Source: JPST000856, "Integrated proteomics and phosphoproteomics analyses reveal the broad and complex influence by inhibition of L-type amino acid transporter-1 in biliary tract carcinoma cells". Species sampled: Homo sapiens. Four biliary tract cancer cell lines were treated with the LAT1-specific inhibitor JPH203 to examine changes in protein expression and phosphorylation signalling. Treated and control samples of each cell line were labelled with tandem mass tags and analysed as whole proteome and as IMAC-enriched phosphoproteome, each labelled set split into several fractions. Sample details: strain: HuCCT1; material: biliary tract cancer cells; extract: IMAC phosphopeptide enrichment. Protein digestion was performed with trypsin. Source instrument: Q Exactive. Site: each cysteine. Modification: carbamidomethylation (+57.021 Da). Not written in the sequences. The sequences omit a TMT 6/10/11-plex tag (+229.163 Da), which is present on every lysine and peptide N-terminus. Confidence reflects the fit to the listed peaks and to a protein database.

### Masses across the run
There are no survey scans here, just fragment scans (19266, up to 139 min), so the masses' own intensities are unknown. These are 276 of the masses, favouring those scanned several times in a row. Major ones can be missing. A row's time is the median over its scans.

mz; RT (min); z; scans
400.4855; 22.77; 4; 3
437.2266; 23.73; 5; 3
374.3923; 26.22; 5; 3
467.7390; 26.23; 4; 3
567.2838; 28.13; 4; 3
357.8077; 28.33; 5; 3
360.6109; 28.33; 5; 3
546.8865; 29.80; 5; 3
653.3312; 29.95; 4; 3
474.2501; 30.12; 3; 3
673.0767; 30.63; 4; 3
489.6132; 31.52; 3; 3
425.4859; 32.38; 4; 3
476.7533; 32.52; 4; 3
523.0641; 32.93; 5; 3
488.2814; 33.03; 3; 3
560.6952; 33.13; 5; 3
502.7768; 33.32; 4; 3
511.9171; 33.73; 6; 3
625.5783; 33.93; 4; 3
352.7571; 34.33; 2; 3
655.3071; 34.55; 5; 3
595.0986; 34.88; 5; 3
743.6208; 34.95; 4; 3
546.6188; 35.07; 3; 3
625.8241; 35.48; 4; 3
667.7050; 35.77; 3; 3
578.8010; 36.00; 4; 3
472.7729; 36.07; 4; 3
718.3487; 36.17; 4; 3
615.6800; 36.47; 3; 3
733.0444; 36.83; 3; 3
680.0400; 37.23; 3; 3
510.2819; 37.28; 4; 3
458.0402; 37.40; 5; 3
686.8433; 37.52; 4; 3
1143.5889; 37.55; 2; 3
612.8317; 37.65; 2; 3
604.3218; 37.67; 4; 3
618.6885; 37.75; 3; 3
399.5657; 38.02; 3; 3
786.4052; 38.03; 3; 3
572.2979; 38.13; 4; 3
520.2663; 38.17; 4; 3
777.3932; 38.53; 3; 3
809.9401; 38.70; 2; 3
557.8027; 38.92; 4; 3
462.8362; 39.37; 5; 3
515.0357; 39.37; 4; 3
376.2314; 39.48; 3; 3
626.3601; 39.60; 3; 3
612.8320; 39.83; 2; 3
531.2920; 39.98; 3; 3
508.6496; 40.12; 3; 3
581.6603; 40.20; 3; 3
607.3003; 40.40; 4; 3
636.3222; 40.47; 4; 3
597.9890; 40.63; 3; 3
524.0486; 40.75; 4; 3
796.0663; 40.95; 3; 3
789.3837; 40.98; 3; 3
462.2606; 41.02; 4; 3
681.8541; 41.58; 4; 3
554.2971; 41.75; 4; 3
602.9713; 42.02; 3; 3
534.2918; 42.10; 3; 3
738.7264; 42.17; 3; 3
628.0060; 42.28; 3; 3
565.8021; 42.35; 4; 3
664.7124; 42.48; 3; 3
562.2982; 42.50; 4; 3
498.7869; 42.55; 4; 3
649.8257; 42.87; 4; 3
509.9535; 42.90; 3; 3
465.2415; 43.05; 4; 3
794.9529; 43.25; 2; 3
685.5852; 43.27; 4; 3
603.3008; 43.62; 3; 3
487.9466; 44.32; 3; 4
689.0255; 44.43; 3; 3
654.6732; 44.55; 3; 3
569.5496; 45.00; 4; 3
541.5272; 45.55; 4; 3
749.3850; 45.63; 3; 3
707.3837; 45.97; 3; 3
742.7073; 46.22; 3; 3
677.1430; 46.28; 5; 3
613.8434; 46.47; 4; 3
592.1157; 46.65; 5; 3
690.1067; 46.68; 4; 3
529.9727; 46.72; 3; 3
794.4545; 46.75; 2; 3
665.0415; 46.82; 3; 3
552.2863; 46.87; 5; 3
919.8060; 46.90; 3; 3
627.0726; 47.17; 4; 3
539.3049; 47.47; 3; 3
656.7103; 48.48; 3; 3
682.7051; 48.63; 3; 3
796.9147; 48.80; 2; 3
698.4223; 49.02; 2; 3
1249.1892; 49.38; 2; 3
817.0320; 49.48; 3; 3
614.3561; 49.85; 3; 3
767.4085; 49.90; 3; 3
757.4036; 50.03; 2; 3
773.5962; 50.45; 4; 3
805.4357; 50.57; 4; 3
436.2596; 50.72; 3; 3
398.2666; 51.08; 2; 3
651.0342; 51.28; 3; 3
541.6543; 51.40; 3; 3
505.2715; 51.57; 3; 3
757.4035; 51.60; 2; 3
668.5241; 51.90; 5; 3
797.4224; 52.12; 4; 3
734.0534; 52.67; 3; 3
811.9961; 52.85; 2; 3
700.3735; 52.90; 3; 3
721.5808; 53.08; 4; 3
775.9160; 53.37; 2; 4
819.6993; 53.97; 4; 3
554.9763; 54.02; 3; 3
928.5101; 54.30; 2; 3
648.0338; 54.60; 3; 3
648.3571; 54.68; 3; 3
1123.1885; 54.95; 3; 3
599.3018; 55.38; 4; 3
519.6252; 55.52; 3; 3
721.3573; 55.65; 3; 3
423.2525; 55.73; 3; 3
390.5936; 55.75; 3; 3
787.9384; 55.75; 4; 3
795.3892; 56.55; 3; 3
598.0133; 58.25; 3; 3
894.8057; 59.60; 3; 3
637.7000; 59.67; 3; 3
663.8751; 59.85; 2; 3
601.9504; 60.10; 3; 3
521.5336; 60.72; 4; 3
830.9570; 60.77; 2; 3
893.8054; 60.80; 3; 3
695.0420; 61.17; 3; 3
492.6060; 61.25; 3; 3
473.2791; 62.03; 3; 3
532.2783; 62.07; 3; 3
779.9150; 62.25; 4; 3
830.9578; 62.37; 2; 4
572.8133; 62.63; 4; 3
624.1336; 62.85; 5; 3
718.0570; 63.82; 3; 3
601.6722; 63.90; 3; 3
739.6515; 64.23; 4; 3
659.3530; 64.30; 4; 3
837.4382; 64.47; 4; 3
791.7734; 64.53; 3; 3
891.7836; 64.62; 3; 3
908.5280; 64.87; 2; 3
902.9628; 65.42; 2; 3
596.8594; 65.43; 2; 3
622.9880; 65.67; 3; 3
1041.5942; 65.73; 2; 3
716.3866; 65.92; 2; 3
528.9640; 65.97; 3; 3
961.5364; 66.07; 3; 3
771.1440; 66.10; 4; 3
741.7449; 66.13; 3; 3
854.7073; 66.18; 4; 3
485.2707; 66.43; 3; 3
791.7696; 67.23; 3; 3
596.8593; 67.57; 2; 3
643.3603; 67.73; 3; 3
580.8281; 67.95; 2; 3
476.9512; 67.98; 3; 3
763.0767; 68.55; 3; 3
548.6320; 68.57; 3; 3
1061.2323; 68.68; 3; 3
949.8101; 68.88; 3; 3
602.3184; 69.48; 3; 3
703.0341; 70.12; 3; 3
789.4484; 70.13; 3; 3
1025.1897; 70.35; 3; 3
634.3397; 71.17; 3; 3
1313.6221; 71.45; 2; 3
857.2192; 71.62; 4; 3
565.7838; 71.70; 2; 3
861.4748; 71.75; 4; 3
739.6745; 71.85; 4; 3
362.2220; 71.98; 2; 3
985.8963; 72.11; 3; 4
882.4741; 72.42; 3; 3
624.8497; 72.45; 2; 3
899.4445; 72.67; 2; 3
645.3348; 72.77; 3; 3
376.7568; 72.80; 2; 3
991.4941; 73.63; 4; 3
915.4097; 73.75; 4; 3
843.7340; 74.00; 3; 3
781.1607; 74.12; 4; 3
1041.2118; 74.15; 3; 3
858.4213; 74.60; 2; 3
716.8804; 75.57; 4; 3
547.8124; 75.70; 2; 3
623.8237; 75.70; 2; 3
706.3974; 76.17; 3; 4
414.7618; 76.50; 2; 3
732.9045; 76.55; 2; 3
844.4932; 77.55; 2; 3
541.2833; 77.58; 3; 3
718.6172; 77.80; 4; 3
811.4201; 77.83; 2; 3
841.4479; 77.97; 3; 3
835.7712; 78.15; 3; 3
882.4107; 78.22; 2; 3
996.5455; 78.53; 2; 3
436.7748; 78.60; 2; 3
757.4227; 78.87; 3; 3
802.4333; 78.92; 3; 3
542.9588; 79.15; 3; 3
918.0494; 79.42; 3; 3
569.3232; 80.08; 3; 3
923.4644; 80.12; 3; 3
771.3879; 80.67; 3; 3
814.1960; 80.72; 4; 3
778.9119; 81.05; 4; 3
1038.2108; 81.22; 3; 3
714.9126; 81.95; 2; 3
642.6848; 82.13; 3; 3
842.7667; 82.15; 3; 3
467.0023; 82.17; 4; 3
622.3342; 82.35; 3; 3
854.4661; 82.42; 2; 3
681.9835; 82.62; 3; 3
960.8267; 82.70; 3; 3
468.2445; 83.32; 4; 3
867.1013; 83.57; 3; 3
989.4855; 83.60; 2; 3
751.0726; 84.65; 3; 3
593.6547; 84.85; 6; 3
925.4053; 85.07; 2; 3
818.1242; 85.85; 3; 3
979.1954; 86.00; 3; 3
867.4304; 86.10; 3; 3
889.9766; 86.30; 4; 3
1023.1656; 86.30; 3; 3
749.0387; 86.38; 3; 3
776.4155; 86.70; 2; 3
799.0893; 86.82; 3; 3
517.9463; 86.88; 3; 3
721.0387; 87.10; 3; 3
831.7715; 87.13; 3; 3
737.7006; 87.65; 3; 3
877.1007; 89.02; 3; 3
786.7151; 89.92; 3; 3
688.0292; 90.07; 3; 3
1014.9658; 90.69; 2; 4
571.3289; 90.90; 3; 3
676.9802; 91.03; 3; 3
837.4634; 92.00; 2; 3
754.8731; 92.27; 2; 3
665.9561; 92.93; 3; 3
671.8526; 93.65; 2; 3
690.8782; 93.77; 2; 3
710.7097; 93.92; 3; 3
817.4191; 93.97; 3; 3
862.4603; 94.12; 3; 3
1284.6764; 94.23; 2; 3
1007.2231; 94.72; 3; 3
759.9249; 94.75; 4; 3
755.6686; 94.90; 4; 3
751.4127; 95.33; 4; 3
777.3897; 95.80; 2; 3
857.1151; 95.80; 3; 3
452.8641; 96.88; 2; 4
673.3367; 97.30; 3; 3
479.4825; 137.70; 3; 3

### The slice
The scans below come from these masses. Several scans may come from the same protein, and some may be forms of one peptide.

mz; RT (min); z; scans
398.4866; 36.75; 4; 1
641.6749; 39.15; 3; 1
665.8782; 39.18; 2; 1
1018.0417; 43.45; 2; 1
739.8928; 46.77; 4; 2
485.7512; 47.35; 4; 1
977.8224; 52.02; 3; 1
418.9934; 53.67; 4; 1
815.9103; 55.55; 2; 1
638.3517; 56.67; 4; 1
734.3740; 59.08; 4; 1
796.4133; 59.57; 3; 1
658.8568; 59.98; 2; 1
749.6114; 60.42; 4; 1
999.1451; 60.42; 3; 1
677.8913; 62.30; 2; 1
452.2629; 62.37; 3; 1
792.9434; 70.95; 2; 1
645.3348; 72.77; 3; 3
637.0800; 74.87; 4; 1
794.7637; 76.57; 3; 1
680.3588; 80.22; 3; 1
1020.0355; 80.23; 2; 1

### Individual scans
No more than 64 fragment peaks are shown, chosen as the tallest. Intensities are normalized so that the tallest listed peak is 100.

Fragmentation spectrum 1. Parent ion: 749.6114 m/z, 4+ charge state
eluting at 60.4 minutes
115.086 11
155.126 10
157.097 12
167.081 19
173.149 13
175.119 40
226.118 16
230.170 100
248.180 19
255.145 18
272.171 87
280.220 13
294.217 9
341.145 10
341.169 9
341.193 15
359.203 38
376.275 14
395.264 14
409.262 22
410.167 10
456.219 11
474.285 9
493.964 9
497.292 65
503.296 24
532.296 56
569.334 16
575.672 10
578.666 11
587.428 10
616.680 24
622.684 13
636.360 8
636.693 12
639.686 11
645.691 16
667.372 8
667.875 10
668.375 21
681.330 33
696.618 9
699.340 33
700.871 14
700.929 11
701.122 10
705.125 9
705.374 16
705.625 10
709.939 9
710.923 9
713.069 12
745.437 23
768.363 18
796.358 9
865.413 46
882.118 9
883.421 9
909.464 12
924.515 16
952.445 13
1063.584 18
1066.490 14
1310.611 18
Fragment assignments: y(1) +R = 175.119; y(2) +P = 272.171; b(1) +K = 587.428; b(1)^2 = 294.217; b(3)^2 +TE = 409.262; b(5) +MD = 1063.584; b(5)^2 = 532.296; b(6)^2 +K = 710.923; b(6)^3 = 474.285; y(2)-NH3 = 255.145; y(3)-H3PO4 = 341.193; y(4)-H3PO4 = 456.219; y(6)-H3PO4 = 681.330; y(6)-H3PO4^2 = 341.169; y(7)-H3PO4 = 768.363; y(8)-H3PO4 = 865.413; y(9)-H3PO4 = 952.445; y(10)-H3PO4 = 1066.490; y(12)-H3PO4 = 1310.611; b(7)-H3PO4^2 = 745.437; b(10)-H3PO4^2 = 924.515; int(PQ) = 226.118; int(PQD) = 341.145; cleaved tag = 230.170
Rank 1: KTEMDKS(+79.97)PFNSPSPQDS(+79.97)PR
Match probability: 50%
Not ruled out: KTEMDKS(+79.97)PFNSPS(+79.97)PQDSPR - 45%
Localization is not certain.

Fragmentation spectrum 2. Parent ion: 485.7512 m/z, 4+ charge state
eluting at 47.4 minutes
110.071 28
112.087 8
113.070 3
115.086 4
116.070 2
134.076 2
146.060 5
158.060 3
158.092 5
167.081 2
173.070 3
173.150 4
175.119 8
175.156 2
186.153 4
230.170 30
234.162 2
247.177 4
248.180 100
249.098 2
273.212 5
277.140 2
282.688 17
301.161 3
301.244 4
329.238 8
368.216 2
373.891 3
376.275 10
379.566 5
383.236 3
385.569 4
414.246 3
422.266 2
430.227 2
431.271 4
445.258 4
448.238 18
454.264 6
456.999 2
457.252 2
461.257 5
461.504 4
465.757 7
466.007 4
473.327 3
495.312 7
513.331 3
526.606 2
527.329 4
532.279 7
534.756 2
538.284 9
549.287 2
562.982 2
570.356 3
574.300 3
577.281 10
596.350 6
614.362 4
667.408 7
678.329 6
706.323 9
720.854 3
Fragment assignments: no assignments
Rank 1: none found

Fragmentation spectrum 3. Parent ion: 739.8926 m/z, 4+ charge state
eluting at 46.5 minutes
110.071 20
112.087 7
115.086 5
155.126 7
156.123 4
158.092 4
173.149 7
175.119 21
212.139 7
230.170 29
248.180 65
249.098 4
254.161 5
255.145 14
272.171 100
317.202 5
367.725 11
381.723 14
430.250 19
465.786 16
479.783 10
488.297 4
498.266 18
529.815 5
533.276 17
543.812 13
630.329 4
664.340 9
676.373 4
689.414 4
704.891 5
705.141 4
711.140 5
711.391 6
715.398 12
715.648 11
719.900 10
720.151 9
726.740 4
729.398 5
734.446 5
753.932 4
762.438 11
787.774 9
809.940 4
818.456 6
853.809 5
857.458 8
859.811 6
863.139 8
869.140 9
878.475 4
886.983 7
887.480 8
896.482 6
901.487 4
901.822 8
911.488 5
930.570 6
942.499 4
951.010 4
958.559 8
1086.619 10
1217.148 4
Fragment assignments: y(1) +R = 175.119; y(18)^2 = 951.010; b(1) +S = 317.202; b(8) = 958.559; y(1)-NH3 = 158.092; y(18)-NH3^2 = 942.499; H immonium = 110.071; R-NH3 immonium = 112.087; cleaved tag = 230.170
Rank 1: SSGLSTPVPPSAGHLAHVREQMAGALR via the M+1 peak
Match probability: 50%
Not ruled out: DSPPPPARARQENGM(+15.99)PEKPPGPR via the M+1 peak - 10%; none of these - 40%
More than one peptide fits the precursor and some of the fragments.

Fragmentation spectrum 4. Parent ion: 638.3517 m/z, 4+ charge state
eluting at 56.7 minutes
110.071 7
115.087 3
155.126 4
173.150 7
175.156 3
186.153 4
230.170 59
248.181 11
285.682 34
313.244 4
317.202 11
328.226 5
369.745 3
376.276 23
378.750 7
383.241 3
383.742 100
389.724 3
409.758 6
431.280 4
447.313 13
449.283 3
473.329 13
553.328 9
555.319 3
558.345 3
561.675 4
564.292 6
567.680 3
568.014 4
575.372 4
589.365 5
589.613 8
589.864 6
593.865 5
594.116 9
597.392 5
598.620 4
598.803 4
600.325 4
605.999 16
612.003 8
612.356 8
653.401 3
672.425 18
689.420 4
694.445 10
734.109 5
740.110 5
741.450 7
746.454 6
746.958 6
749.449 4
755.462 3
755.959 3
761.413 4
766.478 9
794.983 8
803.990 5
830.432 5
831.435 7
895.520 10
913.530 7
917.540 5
Fragment assignments: y(1) +K = 376.276; y(2) +A = 447.313; y(3) +Q = 575.372; y(4) +P = 672.425; b(1) +S = 317.202; b(3)^2 +PR = 285.682; y(3)-NH3 = 558.345; y(5)-H3PO4 = 741.450; y(7)-H3PO4 = 895.520; y(11)-H3PO4^2 = 746.454; y(12)-H3PO4^2 = 794.983; b(3)-NH3 = 553.328; b(5)-H3PO4 = 766.478; b(5)-H3PO4^2 = 383.742; int(PAAK) = 597.392; int(PPAAK) = 694.445; cleaved tag = 230.170; y(11)-H3PO4^2 M+1 = 746.958
Rank 1: SPRIT(+79.97)PPAAKPGS(+79.97)PQAK
Match probability: 99%
Not ruled out: n/a

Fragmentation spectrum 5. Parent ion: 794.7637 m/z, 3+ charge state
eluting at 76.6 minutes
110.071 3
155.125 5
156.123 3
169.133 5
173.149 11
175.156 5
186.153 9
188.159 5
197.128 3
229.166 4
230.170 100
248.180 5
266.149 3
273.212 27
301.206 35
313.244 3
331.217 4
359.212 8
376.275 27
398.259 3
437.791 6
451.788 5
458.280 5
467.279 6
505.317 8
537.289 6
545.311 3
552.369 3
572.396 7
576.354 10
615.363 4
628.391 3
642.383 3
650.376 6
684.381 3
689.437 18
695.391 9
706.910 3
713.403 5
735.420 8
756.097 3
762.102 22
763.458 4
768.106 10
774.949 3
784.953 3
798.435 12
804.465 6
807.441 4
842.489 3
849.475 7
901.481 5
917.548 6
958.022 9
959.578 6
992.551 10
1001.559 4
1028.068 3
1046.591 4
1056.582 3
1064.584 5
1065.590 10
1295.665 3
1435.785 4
Fragment assignments: y(1) +K = 376.275; y(2) +E = 505.317; y(3) +A = 576.354; y(4) +L = 689.437; y(5) +D = 804.465; y(6) +L = 917.548; y(7) +E = 1046.591; b(1) +A = 301.206; b(2) +P = 398.259; y(14)-H3PO4^2 = 992.551; b(3)-H3PO4 = 467.279; b(5)-H3PO4 = 695.391; b(9)-H3PO4^2 = 684.381; b(11)-H3PO4^2 = 798.435; a(1) = 273.212; precursor-H3PO4^3 = 762.102; cleaved tag = 230.170
Rank 1: APS(+79.97)IDGKEELDLAEK
Match probability: 99%
Not ruled out: n/a

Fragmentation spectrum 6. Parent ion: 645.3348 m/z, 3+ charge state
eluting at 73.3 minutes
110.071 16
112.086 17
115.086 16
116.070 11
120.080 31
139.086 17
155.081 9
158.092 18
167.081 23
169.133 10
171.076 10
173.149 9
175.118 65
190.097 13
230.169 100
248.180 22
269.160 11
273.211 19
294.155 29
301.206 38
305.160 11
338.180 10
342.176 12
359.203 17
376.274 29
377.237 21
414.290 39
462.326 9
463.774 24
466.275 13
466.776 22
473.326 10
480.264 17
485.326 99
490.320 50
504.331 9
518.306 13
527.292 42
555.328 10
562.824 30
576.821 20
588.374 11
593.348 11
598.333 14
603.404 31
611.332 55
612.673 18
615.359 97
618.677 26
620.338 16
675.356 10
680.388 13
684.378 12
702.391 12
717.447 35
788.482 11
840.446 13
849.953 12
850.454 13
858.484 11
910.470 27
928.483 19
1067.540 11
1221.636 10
Fragment assignments: y(1) +R = 175.118; y(4) +PVF = 518.306; y(5) +P = 615.359; b(1) +A = 301.206; b(2) +L = 414.290; b(3) +A = 485.326; b(7)^2 = 463.774; b(9)^2 +PE = 576.821; y(1)-NH3 = 158.092; y(2)-NH3 = 305.160; y(5)-NH3 = 598.333; y(6)-H3PO4 = 684.378; y(8)-H3PO4 = 910.470; b(10)-H3PO4^2 = 611.332; a(1) = 273.211; precursor-H3PO4^3 = 612.673; int(PG) = 155.081; R-NH3 immonium = 112.086; F immonium = 120.080; cleaved tag = 230.169
Rank 1: ALAMPGRPES(+79.97)PPVFR
Match probability: 99%
Not ruled out: n/a

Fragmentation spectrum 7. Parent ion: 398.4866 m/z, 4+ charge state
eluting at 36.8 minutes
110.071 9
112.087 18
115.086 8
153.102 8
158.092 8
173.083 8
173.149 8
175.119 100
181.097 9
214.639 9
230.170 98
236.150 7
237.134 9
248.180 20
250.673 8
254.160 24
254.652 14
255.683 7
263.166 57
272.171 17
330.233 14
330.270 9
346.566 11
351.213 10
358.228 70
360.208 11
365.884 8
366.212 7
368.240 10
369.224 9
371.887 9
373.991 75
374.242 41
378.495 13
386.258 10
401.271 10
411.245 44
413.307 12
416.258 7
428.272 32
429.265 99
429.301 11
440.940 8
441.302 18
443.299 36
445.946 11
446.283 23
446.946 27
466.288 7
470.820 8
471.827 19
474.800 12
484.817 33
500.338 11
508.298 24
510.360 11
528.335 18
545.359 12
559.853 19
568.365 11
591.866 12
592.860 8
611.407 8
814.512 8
Fragment assignments: y(1) +R = 175.119; y(3) +PR = 428.272; y(3)^2 = 214.639; y(4)^2 +P = 263.166; b(1) +Q = 358.228; b(2) +A = 429.265; b(3) +V = 528.335; b(4)^2 +K = 443.299; y(1)-NH3 = 158.092; y(3)-NH3 = 411.245; y(4)-NH3 = 508.298; y(4)-NH3^2 = 254.652; y(8)-H3PO4^2 = 568.365; b(5)-H3PO4^2 = 484.817; a(1) = 330.233; a(2) = 401.271; a(3) = 500.338; precursor-H3PO4^4 = 373.991; int(PR) = 254.160; int(PPR) = 351.213; R-NH3 immonium = 112.087; cleaved tag = 230.170; precursor-H3PO4^4 M+1 = 374.242
Rank 1: QAVKT(+79.97)PPRR
Match probability: 99%
Not ruled out: n/a

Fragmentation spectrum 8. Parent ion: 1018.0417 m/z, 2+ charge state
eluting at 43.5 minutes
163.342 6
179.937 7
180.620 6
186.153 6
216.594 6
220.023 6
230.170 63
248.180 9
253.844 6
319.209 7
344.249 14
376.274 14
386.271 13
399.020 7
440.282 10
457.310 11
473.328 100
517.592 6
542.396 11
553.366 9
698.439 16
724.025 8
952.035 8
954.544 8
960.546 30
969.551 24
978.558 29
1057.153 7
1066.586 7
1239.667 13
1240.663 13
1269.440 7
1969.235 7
Fragment assignments: y(1) +K = 376.274; y(2) +P = 473.328; y(4) +PQ = 698.439; b(1) +R = 386.271; b(2) +A = 457.310; b(2)-NH3 = 440.282; b(3)-NH3 = 553.366; b(7)-H2O = 978.558; b(8)-NH3 = 1066.586; b(10)-H3PO4 = 1239.667; a(3) = 542.396; cleaved tag = 230.170; b(10)-H3PO4 M+1 = 1240.663
Rank 1: RALPNNTSSS(+79.97)PQPK
Match probability: 65%
Not ruled out: RALPNNTSS(+79.97)SPQPK - 10%; RALPNNT(+79.97)SSSPQPK - 10%; none of these - 15%
Localization is not certain.

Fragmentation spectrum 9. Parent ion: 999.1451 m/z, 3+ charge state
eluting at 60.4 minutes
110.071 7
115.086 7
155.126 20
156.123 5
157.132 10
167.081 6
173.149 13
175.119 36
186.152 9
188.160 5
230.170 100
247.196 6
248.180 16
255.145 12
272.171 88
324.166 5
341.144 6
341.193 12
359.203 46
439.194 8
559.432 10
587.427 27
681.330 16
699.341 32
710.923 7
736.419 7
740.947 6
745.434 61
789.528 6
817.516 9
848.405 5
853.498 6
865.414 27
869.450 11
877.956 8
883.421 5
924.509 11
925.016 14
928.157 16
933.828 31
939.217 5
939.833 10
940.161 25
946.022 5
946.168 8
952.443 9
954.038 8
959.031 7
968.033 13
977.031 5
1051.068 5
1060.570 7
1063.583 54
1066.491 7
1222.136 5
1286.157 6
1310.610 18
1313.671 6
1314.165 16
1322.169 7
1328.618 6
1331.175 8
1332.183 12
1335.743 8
Fragment assignments: y(1) +R = 175.119; y(2) +P = 272.171; y(3) +S = 359.203; y(6) +PQD = 699.341; b(1) +K = 587.427; b(3) +TE = 817.516; b(5) +MD = 1063.583; b(6)^2 +K = 710.923; y(2)-NH3 = 255.145; y(3)-H2O = 341.193; y(6)-H2O = 681.330; y(8)-H3PO4 = 865.414; y(9)-H3PO4 = 952.443; y(10)-H3PO4 = 1066.491; y(12)-H3PO4 = 1310.610; b(7)-H3PO4^2 = 745.434; b(10)-H3PO4^2 = 924.509; b(11)-H3PO4^2 = 968.033; a(1) = 559.432; a(3) = 789.528; int(PQD) = 341.144; cleaved tag = 230.170; b(10)-H3PO4^2 M+1 = 925.016
Rank 1: KTEMDKS(+79.97)PFNSPS(+79.97)PQDSPR
Match probability: 90%
Not ruled out: KTEMDKS(+79.97)PFNS(+79.97)PSPQDSPR - 5%
Localization is not certain.

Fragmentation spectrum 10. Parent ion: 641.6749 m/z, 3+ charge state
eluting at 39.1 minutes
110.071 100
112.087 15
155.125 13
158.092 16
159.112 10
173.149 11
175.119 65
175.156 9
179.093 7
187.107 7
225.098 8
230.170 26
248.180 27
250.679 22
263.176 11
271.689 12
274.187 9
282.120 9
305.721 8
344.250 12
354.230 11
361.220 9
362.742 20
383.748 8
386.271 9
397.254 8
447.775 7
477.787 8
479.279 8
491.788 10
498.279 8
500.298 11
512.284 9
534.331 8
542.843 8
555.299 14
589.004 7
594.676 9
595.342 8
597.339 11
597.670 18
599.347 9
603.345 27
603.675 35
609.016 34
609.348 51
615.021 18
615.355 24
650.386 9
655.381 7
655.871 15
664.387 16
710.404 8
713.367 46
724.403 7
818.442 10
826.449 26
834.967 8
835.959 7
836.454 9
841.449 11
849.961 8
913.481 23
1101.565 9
Fragment assignments: y(1) +R = 175.119; y(2) +V = 274.187; y(3) +S = 361.220; y(4) +H = 498.279; y(5) +G = 555.299; y(7) +AS = 713.367; y(8) +L = 826.449; y(9) +S = 913.481; y(11) +ST = 1101.565; b(1) +R = 386.271; b(2)^2 +R = 271.689; y(1)-NH3 = 158.092; b(2)-NH3^2 = 263.176; b(4)-H3PO4^2 = 362.742; b(7)-H3PO4^2 = 500.298; b(11)-H3PO4^2 = 664.387; precursor-H3PO4^3 = 609.016; int(SV-CO) = 159.112; int(SV) = 187.107; int(HS) = 225.098; int(SGH) = 282.120; H immonium = 110.071; R-NH3 immonium = 112.087; cleaved tag = 230.170; precursor-H3PO4^3 M+1 = 609.348
Rank 1: RRLS(+79.97)STSLASGHSVR
Match probability: 98%
Not ruled out: n/a

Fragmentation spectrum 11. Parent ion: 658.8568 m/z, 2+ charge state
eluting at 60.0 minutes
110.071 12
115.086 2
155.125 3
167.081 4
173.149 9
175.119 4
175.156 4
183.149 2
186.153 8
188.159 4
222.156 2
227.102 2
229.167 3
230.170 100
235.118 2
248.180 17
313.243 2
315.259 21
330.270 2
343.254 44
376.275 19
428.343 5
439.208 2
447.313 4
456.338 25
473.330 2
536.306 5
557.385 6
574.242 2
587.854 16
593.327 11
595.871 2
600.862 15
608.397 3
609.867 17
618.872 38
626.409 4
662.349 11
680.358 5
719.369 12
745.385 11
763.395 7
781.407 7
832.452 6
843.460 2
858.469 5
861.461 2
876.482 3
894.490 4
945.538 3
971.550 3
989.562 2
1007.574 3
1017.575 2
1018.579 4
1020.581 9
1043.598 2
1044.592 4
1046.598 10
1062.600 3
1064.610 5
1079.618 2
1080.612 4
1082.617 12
Fragment assignments: y(1) +K = 376.275; y(2) +C = 536.306; y(3) +G = 593.327; b(1) +L = 343.254; b(2) +I = 456.338; b(3) +T = 557.385; b(5) +S(+79.97)G = 781.407; y(4)-H3PO4 = 662.349; y(6)-H3PO4 = 876.482; b(4)-H3PO4 = 626.409; b(5)-H2O = 763.395; b(6)-H3PO4 = 843.460; a(1) = 315.259; a(2) = 428.343; precursor-H3PO4^2 = 609.867; cleaved tag = 230.170
Rank 1: LITS(+79.97)GCK
Match probability: 85%
Not ruled out: LIT(+79.97)SGCK - 10%
Localization is not certain.

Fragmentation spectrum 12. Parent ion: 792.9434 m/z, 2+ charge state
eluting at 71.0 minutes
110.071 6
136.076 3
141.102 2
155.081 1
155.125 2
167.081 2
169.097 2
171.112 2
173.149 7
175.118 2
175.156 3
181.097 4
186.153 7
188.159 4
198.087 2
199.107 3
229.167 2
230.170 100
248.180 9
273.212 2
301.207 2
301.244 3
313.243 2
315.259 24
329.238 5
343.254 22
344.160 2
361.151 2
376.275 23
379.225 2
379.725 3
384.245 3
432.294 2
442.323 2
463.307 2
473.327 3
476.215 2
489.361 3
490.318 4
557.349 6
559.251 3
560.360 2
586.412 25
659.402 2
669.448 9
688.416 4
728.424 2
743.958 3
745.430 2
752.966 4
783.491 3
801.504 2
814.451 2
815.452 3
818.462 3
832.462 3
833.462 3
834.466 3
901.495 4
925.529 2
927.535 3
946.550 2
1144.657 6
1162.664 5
Fragment assignments: y(1) +K = 376.275; y(2) +L = 489.361; y(3) +P = 586.412; b(1) +I = 343.254; b(5) = 818.462; y(4)-H3PO4 = 669.448; y(5)-H3PO4 = 783.491; y(6)-H3PO4 = 946.550; y(8)-H3PO4 = 1144.657; b(6)-H3PO4 = 901.495; a(1) = 315.259; precursor-H3PO4^2 = 743.958; int(PTYN) = 476.215; Y immonium = 136.076; cleaved tag = 230.170
Rank 1: IPTYNT(+79.97)PLK
Match probability: 99%
Not ruled out: n/a

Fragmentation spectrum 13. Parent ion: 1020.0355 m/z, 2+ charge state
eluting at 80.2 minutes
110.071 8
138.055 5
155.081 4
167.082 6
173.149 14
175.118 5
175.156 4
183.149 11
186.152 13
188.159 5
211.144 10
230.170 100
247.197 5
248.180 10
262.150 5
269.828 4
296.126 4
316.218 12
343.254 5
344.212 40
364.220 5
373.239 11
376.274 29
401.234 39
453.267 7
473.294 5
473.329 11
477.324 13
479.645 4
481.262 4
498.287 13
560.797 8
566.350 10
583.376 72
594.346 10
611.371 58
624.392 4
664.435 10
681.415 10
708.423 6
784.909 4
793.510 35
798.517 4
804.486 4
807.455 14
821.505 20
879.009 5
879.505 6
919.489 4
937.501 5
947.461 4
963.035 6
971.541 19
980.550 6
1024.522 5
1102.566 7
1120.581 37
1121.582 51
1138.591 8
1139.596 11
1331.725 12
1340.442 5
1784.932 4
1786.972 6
Fragment assignments: y(1) +K = 376.274; y(2) +T = 477.324; y(3) +F = 624.392; y(4) +G = 681.415; b(1) +N = 344.212; b(2) +G = 401.234; b(3) +P = 498.287; b(4) +L = 611.371; b(5) +P = 708.423; b(6) +I = 821.505; y(6)-H3PO4 = 807.455; y(9)-H3PO4 = 1120.581; y(9)-H3PO4^2 = 560.797; b(3)-NH3 = 481.262; b(4)-NH3 = 594.346; b(6)-NH3 = 804.486; a(1) = 316.218; a(2) = 373.239; a(4) = 583.376; a(6) = 793.510; cleaved tag = 230.170; y(9)-H3PO4 M+1 = 1121.582
Rank 1: NGPLPIPSEGS(+79.97)GFTK
Match probability: 85%
Not ruled out: NGPLPIPS(+79.97)EGSGFTK - 10%
Localization is not certain.

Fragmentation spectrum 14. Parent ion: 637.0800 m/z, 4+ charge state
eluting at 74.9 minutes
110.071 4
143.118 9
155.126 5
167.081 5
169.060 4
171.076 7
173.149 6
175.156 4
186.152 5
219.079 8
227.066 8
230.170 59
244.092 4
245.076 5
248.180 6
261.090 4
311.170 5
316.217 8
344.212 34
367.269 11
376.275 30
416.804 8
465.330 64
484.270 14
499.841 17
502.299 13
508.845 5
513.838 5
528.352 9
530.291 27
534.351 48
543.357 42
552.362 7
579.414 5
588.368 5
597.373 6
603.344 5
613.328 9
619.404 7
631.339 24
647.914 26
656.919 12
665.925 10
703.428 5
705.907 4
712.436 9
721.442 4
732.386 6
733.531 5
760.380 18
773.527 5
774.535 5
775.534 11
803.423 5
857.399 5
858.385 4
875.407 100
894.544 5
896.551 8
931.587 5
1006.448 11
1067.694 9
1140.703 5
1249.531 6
Fragment assignments: y(1) +K = 376.275; y(2) +K = 733.531; y(2)^2 = 367.269; y(3)^2 +V = 416.804; y(4)^2 +P = 465.330; y(9)^2 = 705.907; b(1) +N = 344.212; b(2) +W = 530.291; b(3) +T = 631.339; b(4) +E = 760.380; b(5) +D = 875.407; b(6) +M = 1006.448; b(9) +EGG = 1249.531; y(5)-H3PO4^2 = 499.841; y(6)-H3PO4^2 = 543.357; y(9)-H3PO4^2 = 656.919; y(10)-H3PO4^2 = 721.442; b(3)-H2O = 613.328; b(5)-H2O = 857.399; b(5)-NH3 = 858.385; a(1) = 316.217; a(2) = 502.299; a(3) = 603.344; a(4) = 732.386; int(ED-H2O) = 227.066; int(EGG) = 244.092; int(ED) = 245.076; int(ME) = 261.090; cleaved tag = 230.170
Rank 1: NWTEDMEGGISS(+79.97)PVKK
Match probability: 90%
Not ruled out: NWTEDMEGGIS(+79.97)SPVKK - 5%
Localization is not certain.

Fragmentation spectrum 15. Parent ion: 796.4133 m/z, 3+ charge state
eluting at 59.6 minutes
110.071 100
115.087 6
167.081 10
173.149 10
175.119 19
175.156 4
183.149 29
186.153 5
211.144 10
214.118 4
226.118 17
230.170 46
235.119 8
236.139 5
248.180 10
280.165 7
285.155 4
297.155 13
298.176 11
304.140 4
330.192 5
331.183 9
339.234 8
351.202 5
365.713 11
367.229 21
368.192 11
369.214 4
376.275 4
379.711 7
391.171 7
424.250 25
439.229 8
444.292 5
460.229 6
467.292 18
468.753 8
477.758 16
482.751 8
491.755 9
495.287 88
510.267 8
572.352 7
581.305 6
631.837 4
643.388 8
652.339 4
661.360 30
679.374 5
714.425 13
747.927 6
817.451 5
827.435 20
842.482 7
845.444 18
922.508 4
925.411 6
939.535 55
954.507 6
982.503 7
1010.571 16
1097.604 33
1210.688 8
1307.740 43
Fragment assignments: y(1) +R = 175.119; y(6) = 572.352; y(7) +A = 643.388; y(8) +A = 714.425; y(9) +Q = 842.482; y(10) +P = 939.535; y(11) +A = 1010.571; y(12) +S = 1097.604; y(13) +I = 1210.688; y(14) +P = 1307.740; b(1) +H = 367.229; b(2) +G = 424.250; b(3) +A = 495.287; y(10)-NH3 = 922.508; b(5)-H3PO4 = 661.360; b(5)-H3PO4^2 = 331.183; b(6)-H3PO4^2 = 379.711; b(7)-H3PO4 = 845.444; b(7)-H2O = 925.411; b(8)-H3PO4^2 = 491.755; a(1) = 339.234; a(3) = 467.292; int(PI-CO) = 183.149; int(PI) = 211.144; int(AAA) = 214.118; int(PQ) = 226.118; int(HP) = 235.119; int(PIS-H2O) = 280.165; int(AAAA) = 285.155; int(APQ) = 297.155; int(PIS) = 298.176; int(APQA) = 368.192; int(PISA) = 369.214; int(PQAAA) = 439.229; int(PQAAAA) = 510.267; H immonium = 110.071; cleaved tag = 230.170
Rank 1: HGAPS(+79.97)PSHPISAPQAAAAAALR
Match probability: 95%
Not ruled out: n/a

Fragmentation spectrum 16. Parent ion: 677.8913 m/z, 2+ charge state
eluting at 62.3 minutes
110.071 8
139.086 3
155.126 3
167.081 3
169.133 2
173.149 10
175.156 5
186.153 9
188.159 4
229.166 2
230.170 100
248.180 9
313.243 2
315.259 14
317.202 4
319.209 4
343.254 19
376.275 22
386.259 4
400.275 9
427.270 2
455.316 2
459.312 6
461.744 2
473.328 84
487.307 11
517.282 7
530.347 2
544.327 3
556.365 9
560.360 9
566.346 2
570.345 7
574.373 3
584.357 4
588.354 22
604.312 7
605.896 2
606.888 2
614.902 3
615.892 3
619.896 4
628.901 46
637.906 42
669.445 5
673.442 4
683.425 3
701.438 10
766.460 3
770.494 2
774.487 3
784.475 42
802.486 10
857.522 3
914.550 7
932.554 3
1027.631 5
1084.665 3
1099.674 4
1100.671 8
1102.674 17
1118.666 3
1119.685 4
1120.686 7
Fragment assignments: y(1) +K = 376.275; y(2) +P = 473.328; b(1) +L = 343.254; b(2) +G = 400.275; b(3) +S = 487.307; b(4) +T = 588.354; b(5) +L = 701.438; y(2)-H2O = 455.316; y(3)-H3PO4 = 556.365; y(4)-H3PO4 = 669.445; y(5)-H3PO4 = 770.494; y(6)-H3PO4 = 857.522; y(7)-H3PO4 = 914.550; b(4)-H2O = 570.345; b(5)-H2O = 683.425; b(6)-H3PO4 = 784.475; a(1) = 315.259; a(3) = 459.312; a(4) = 560.360; a(5) = 673.442; precursor-H3PO4^2 = 628.901; cleaved tag = 230.170
Rank 1: LGSTLT(+79.97)PK
Match probability: 99%
Not ruled out: n/a

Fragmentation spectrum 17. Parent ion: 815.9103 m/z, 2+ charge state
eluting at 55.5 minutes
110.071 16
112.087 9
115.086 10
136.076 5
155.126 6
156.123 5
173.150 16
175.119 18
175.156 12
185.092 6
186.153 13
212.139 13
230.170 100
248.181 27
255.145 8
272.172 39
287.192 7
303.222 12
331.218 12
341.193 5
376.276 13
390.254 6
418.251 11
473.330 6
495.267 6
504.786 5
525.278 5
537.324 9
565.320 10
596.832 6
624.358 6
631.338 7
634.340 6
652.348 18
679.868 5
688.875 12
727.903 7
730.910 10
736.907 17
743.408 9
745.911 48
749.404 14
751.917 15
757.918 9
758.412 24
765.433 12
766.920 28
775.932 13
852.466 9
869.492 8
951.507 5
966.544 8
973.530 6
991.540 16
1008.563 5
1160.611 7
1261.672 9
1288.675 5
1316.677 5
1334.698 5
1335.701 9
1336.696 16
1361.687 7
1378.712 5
Fragment assignments: y(1) +R = 175.119; y(2) +P = 272.172; b(1) +T = 331.218; b(2) +S = 418.251; b(3) +F = 565.320; b(4) +S = 652.348; b(5) +L = 765.433; b(6) +S = 852.466; b(7) +R = 1008.563; b(7)^2 = 504.786; b(9)^2 +PS = 596.832; y(2)-NH3 = 255.145; y(3)-H3PO4 = 341.193; y(5)-H3PO4 = 525.278; b(4)-H2O = 634.340; b(7)-NH3 = 991.540; b(10)-H3PO4 = 1261.672; b(10)-H3PO4^2 = 631.338; b(11)-H3PO4^2 = 679.868; a(1) = 303.222; a(2) = 390.254; a(3) = 537.324; a(4) = 624.358; precursor-H3PO4^2 = 766.920; R-NH3 immonium = 112.087; cleaved tag = 230.170
Rank 1: TSFSLSRPSS(+79.97)PR
Match probability: 99%
Not ruled out: n/a

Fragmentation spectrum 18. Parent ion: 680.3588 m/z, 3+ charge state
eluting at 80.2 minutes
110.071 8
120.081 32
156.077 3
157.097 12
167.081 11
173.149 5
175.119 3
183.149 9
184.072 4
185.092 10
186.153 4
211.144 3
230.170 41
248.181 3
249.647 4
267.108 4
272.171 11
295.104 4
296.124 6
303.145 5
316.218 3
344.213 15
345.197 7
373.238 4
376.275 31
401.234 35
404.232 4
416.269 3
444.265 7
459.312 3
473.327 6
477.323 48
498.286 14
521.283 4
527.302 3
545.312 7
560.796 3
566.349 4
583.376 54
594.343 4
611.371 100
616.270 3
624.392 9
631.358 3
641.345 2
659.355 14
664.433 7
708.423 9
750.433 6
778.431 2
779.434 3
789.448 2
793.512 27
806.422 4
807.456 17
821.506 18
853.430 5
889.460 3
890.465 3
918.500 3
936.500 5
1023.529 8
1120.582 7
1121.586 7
Same neutral mass as scan 13, in a different charge state and at about the same time. The peaks in common include that scan's b(2), b(3), b(4), b(5), b(6), y(1), y(2) and y(3).
Fragment assignments: y(1) +K = 376.275; y(2) +T = 477.323; y(3) +F = 624.392; b(1) +N = 344.213; b(2) +G = 401.234; b(3) +P = 498.286; b(4) +L = 611.371; b(5) +P = 708.423; b(6) +I = 821.506; y(2)-H2O = 459.312; y(5)-H3PO4 = 750.433; y(6)-H3PO4 = 807.456; y(6)-H3PO4^2 = 404.232; y(7)-H3PO4 = 936.500; y(8)-H3PO4 = 1023.529; y(9)-H3PO4 = 1120.582; y(9)-H3PO4^2 = 560.796; b(4)-NH3 = 594.343; a(1) = 316.218; a(2) = 373.238; a(4) = 583.376; a(6) = 793.512; int(PS-CO) = 157.097; int(PS-H2O) = 167.081; int(PL-CO) = 183.149; int(PS) = 185.092; int(PL) = 211.144; F immonium = 120.081; cleaved tag = 230.170; y(9)-H3PO4 M+1 = 1121.586
Rank 1: NGPLPIPSEGS(+79.97)GFTK
Match probability: 99%
Not ruled out: n/a

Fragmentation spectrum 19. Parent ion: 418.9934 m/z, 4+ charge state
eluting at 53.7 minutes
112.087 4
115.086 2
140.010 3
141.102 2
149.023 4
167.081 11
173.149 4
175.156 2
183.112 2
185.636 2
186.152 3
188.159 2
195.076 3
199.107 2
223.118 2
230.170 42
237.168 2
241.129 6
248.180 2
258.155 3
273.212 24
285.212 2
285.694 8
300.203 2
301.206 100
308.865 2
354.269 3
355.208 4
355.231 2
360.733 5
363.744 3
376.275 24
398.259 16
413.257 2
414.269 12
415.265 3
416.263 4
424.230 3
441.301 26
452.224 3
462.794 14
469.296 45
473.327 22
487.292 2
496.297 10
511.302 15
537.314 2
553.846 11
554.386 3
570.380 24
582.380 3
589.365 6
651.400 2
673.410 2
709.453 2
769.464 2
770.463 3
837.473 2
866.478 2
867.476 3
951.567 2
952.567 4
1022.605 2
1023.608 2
Fragment assignments: y(1) +K = 376.275; y(2) +P = 473.327; y(2)^2 = 237.168; y(3) +P = 570.380; y(3)^2 = 285.694; y(4)^2 +R = 363.744; y(5)^2 +T = 414.269; y(6)^2 +P = 462.794; y(6)^3 = 308.865; b(1) +A = 301.206; b(2) +P = 398.259; b(3) +A = 469.296; b(4) +L = 582.380; y(4)-NH3 = 709.453; y(4)-NH3^2 = 355.231; y(8)-H3PO4^2 = 553.846; y(9)-H3PO4^2 = 589.365; b(5)-H3PO4 = 651.400; a(1) = 273.212; a(3) = 441.301; a(4) = 554.386; int(PT) = 199.107; int(TR) = 258.155; int(PTR) = 355.208; R-NH3 immonium = 112.087; cleaved tag = 230.170
Rank 1: APALS(+79.97)PTRPPK
Match probability: 99%
Not ruled out: n/a

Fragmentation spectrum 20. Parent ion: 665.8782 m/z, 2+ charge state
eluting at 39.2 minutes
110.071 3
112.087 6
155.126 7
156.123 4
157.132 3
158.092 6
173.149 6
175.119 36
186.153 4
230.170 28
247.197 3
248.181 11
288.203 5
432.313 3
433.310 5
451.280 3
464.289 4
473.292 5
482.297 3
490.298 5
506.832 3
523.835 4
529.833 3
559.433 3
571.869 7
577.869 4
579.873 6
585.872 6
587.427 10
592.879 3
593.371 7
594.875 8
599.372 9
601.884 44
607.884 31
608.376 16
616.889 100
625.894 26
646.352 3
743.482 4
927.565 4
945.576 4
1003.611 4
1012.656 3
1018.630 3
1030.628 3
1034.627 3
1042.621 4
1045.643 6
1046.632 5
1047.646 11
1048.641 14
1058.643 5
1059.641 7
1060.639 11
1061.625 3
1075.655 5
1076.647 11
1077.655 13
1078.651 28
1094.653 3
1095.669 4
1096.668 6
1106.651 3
Fragment assignments: y(1) +R = 175.119; y(2) +L = 288.203; y(4) +TT = 490.298; b(1) +K = 587.427; y(1)-NH3 = 158.092; y(6)-H3PO4 = 646.352; b(3)-H3PO4 = 743.482; b(5)-H3PO4 = 945.576; b(5)-H3PO4^2 = 473.292; b(6)-H3PO4 = 1058.643; b(6)-H3PO4^2 = 529.833; a(1) = 559.433; precursor-H3PO4^2 = 616.889; R-NH3 immonium = 112.087; cleaved tag = 230.170
Rank 1: KSS(+79.97)TTLR
Match probability: 70%
Not ruled out: KS(+79.97)STTLR - 25%
Localization is not certain.

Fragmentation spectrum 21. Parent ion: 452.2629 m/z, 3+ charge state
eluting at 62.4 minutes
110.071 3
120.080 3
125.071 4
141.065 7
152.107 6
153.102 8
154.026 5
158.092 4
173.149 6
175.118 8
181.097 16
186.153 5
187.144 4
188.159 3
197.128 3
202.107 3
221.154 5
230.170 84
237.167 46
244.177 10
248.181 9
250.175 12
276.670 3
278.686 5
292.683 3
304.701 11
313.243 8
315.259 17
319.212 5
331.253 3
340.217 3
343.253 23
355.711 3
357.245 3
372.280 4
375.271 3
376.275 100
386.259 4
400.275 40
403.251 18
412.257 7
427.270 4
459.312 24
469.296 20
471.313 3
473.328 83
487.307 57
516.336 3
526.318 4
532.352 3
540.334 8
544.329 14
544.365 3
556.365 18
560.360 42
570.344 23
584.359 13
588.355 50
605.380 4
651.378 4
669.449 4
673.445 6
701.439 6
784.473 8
Same neutral mass as scan 16, in a different charge state and at about the same time. Shared peaks include scan 16's b(1), b(2), b(3), b(4), b(5), y(1) and y(2).
Fragment assignments: y(1) +K = 376.275; y(2) +P = 473.328; y(2)^2 = 237.167; b(1) +L = 343.253; b(2) +G = 400.275; b(3) +S = 487.307; b(4) +T = 588.355; b(5) +L = 701.439; y(3)-H3PO4 = 556.365; y(3)-H3PO4^2 = 278.686; y(4)-H3PO4 = 669.449; b(3)-H2O = 469.296; b(4)-H2O = 570.344; b(6)-H3PO4 = 784.473; a(1) = 315.259; a(2) = 372.280; a(3) = 459.312; a(4) = 560.360; a(5) = 673.445; cleaved tag = 230.170
Rank 1: LGSTLT(+79.97)PK
Match probability: 99%
Not ruled out: n/a

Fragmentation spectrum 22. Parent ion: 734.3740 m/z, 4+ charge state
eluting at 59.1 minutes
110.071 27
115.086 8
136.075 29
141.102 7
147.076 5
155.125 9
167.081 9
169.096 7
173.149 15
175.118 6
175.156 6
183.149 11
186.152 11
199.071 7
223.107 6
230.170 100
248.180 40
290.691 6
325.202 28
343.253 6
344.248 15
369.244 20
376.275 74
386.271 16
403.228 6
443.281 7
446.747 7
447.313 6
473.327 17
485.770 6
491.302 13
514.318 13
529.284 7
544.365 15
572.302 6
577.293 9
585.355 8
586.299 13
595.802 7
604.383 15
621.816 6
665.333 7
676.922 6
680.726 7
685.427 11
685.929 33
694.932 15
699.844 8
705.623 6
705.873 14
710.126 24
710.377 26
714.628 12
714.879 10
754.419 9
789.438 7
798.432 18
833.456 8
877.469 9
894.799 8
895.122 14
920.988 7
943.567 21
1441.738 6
Fragment assignments: y(1) +K = 376.275; y(2) +D = 491.302; y(3) +L = 604.383; y(6) +PIE = 943.567; y(11)^2 = 754.419; y(13)^2 +AS = 833.456; b(1) +R = 386.271; b(3)^2 +PP = 290.691; b(4)-H3PO4^2 = 325.202; b(10)-H3PO4^2 = 586.299; b(11)-H3PO4^2 = 621.816; b(12)-H3PO4^2 = 665.333; Y immonium = 136.075; cleaved tag = 230.170
Rank 1: RPPS(+79.97)SSSSSSASSYTGRPIELDK
Match probability: 65%
Not ruled out: RPPSSSSSSS(+79.97)ASSYTGRPIELDK - 5%; none of these - 30%
Localization is not certain.

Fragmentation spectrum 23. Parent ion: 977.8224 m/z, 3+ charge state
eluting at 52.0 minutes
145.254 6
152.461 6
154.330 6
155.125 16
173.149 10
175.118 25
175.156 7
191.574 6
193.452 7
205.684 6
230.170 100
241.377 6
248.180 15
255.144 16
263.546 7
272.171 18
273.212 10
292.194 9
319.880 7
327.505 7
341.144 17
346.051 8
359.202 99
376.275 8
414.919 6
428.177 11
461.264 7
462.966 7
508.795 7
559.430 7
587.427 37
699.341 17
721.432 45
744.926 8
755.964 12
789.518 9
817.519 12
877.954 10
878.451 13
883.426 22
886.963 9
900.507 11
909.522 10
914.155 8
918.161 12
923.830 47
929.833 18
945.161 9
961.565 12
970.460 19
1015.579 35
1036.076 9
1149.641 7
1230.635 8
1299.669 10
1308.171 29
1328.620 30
Compared with scan 9, the neutral mass is about 63.97 Da lighter. Shared peaks include that scan's b(1), b(3), y(1), y(2), y(3) and y(6).
Fragment assignments: y(1) +R = 175.118; y(2) +P = 272.171; y(3) +S = 359.202; y(6) +PQD = 699.341; y(8) +PS = 883.426; y(9) +S = 970.460; y(12) +PFN = 1328.620; b(1) +K = 587.427; b(3) +TE = 817.519; y(2)-NH3 = 255.144; y(14)-H3PO4^2 = 877.954; b(5)-CH4SO = 1015.579; a(1) = 559.430; a(3) = 789.518; precursor-H3PO4^3 = 945.161; int(PQD) = 341.144; int(SPQD) = 428.177; cleaved tag = 230.170; y(14)-H3PO4^2 M+1 = 878.451
Rank 1: KTEM(+15.99)DKS(+79.97)PFNSPSPQDSPR
Match probability: 98%
Not ruled out: n/a

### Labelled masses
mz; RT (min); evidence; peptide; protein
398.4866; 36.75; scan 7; QAVKT(+79.97)PPRR; BRD8
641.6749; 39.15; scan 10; RRLS(+79.97)STSLASGHSVR; PRKD2
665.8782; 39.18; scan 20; KSS(+79.97)TTLR (site uncertain); PRKD2
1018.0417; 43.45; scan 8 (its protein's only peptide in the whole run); RALPNNTSSS(+79.97)PQPK (site uncertain); TP53 (rests on one peptide)
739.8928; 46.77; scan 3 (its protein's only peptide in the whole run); SSGLSTPVPPSAGHLAHVREQMAGALR via the M+1 peak (uncertain); KANK2, if the peptide is right (rests on one peptide)
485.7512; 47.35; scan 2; unassigned; -
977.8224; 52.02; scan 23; KTEM(+15.99)DKS(+79.97)PFNSPSPQDSPR; NFIC
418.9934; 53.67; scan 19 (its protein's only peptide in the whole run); APALS(+79.97)PTRPPK; SORBS2 (or a close relative) (rests on one peptide)
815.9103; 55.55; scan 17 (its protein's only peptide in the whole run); TSFSLSRPSS(+79.97)PR; REXO1 (rests on one peptide)
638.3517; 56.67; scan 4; SPRIT(+79.97)PPAAKPGS(+79.97)PQAK; NUP214
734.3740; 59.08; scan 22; RPPS(+79.97)SSSSSSASSYTGRPIELDK (uncertain); PRKD2, if the peptide is right
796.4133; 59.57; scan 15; HGAPS(+79.97)PSHPISAPQAAAAAALR; NUP214
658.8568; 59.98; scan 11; LITS(+79.97)GCK (site uncertain); TACC1
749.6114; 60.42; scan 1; KTEMDKS(+79.97)PFNSPSPQDS(+79.97)PR (site uncertain); NFIC
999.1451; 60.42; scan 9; KTEMDKS(+79.97)PFNSPS(+79.97)PQDSPR (site uncertain); NFIC
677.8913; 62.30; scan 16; LGSTLT(+79.97)PK; TACC1
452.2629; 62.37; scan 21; LGSTLT(+79.97)PK; TACC1
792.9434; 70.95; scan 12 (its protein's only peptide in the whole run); IPTYNT(+79.97)PLK; KIF23 (rests on one peptide)
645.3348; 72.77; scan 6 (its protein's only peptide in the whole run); ALAMPGRPES(+79.97)PPVFR; KANK2 (rests on one peptide)
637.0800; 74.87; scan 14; NWTEDMEGGISS(+79.97)PVKK (site uncertain); NFIC
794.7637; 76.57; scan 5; APS(+79.97)IDGKEELDLAEK; BRD8
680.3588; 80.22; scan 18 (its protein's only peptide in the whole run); NGPLPIPSEGS(+79.97)GFTK; ECPAS (rests on one peptide)
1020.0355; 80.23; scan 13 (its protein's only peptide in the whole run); NGPLPIPSEGS(+79.97)GFTK (site uncertain); ECPAS (rests on one peptide)

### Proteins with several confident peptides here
- Scans 1, 9, 14 and 23: 2 peptides of Nuclear factor 1 C-type (NFIC, P08651). These scans cover residues 312-345 of its 508 residues.
- Scans 4 and 15: 2 peptides of Nuclear pore complex protein Nup214 (NUP214, P35658). These scans cover residues 666-682 and 1077-1098 of its 2090 residues.
- Scans 5 and 7: 2 peptides of Bromodomain-containing protein 8 (BRD8, Q9H0E9). These scans cover residues 171-179 and 385-399 of its 1235 residues.
- Scans 10 and 20: 2 peptides of Serine/threonine-protein kinase D2 (PRKD2, Q9BZL6). These scans cover residues 194-208 and 394-400 of its 878 residues. Scan 22 may belong here too.
- Scans 11, 16 and 21: 2 peptides of Transforming acidic coiled-coil-containing protein 1 (TACC1, O75410). These scans cover residues 345-352 and 462-468 of its 805 residues.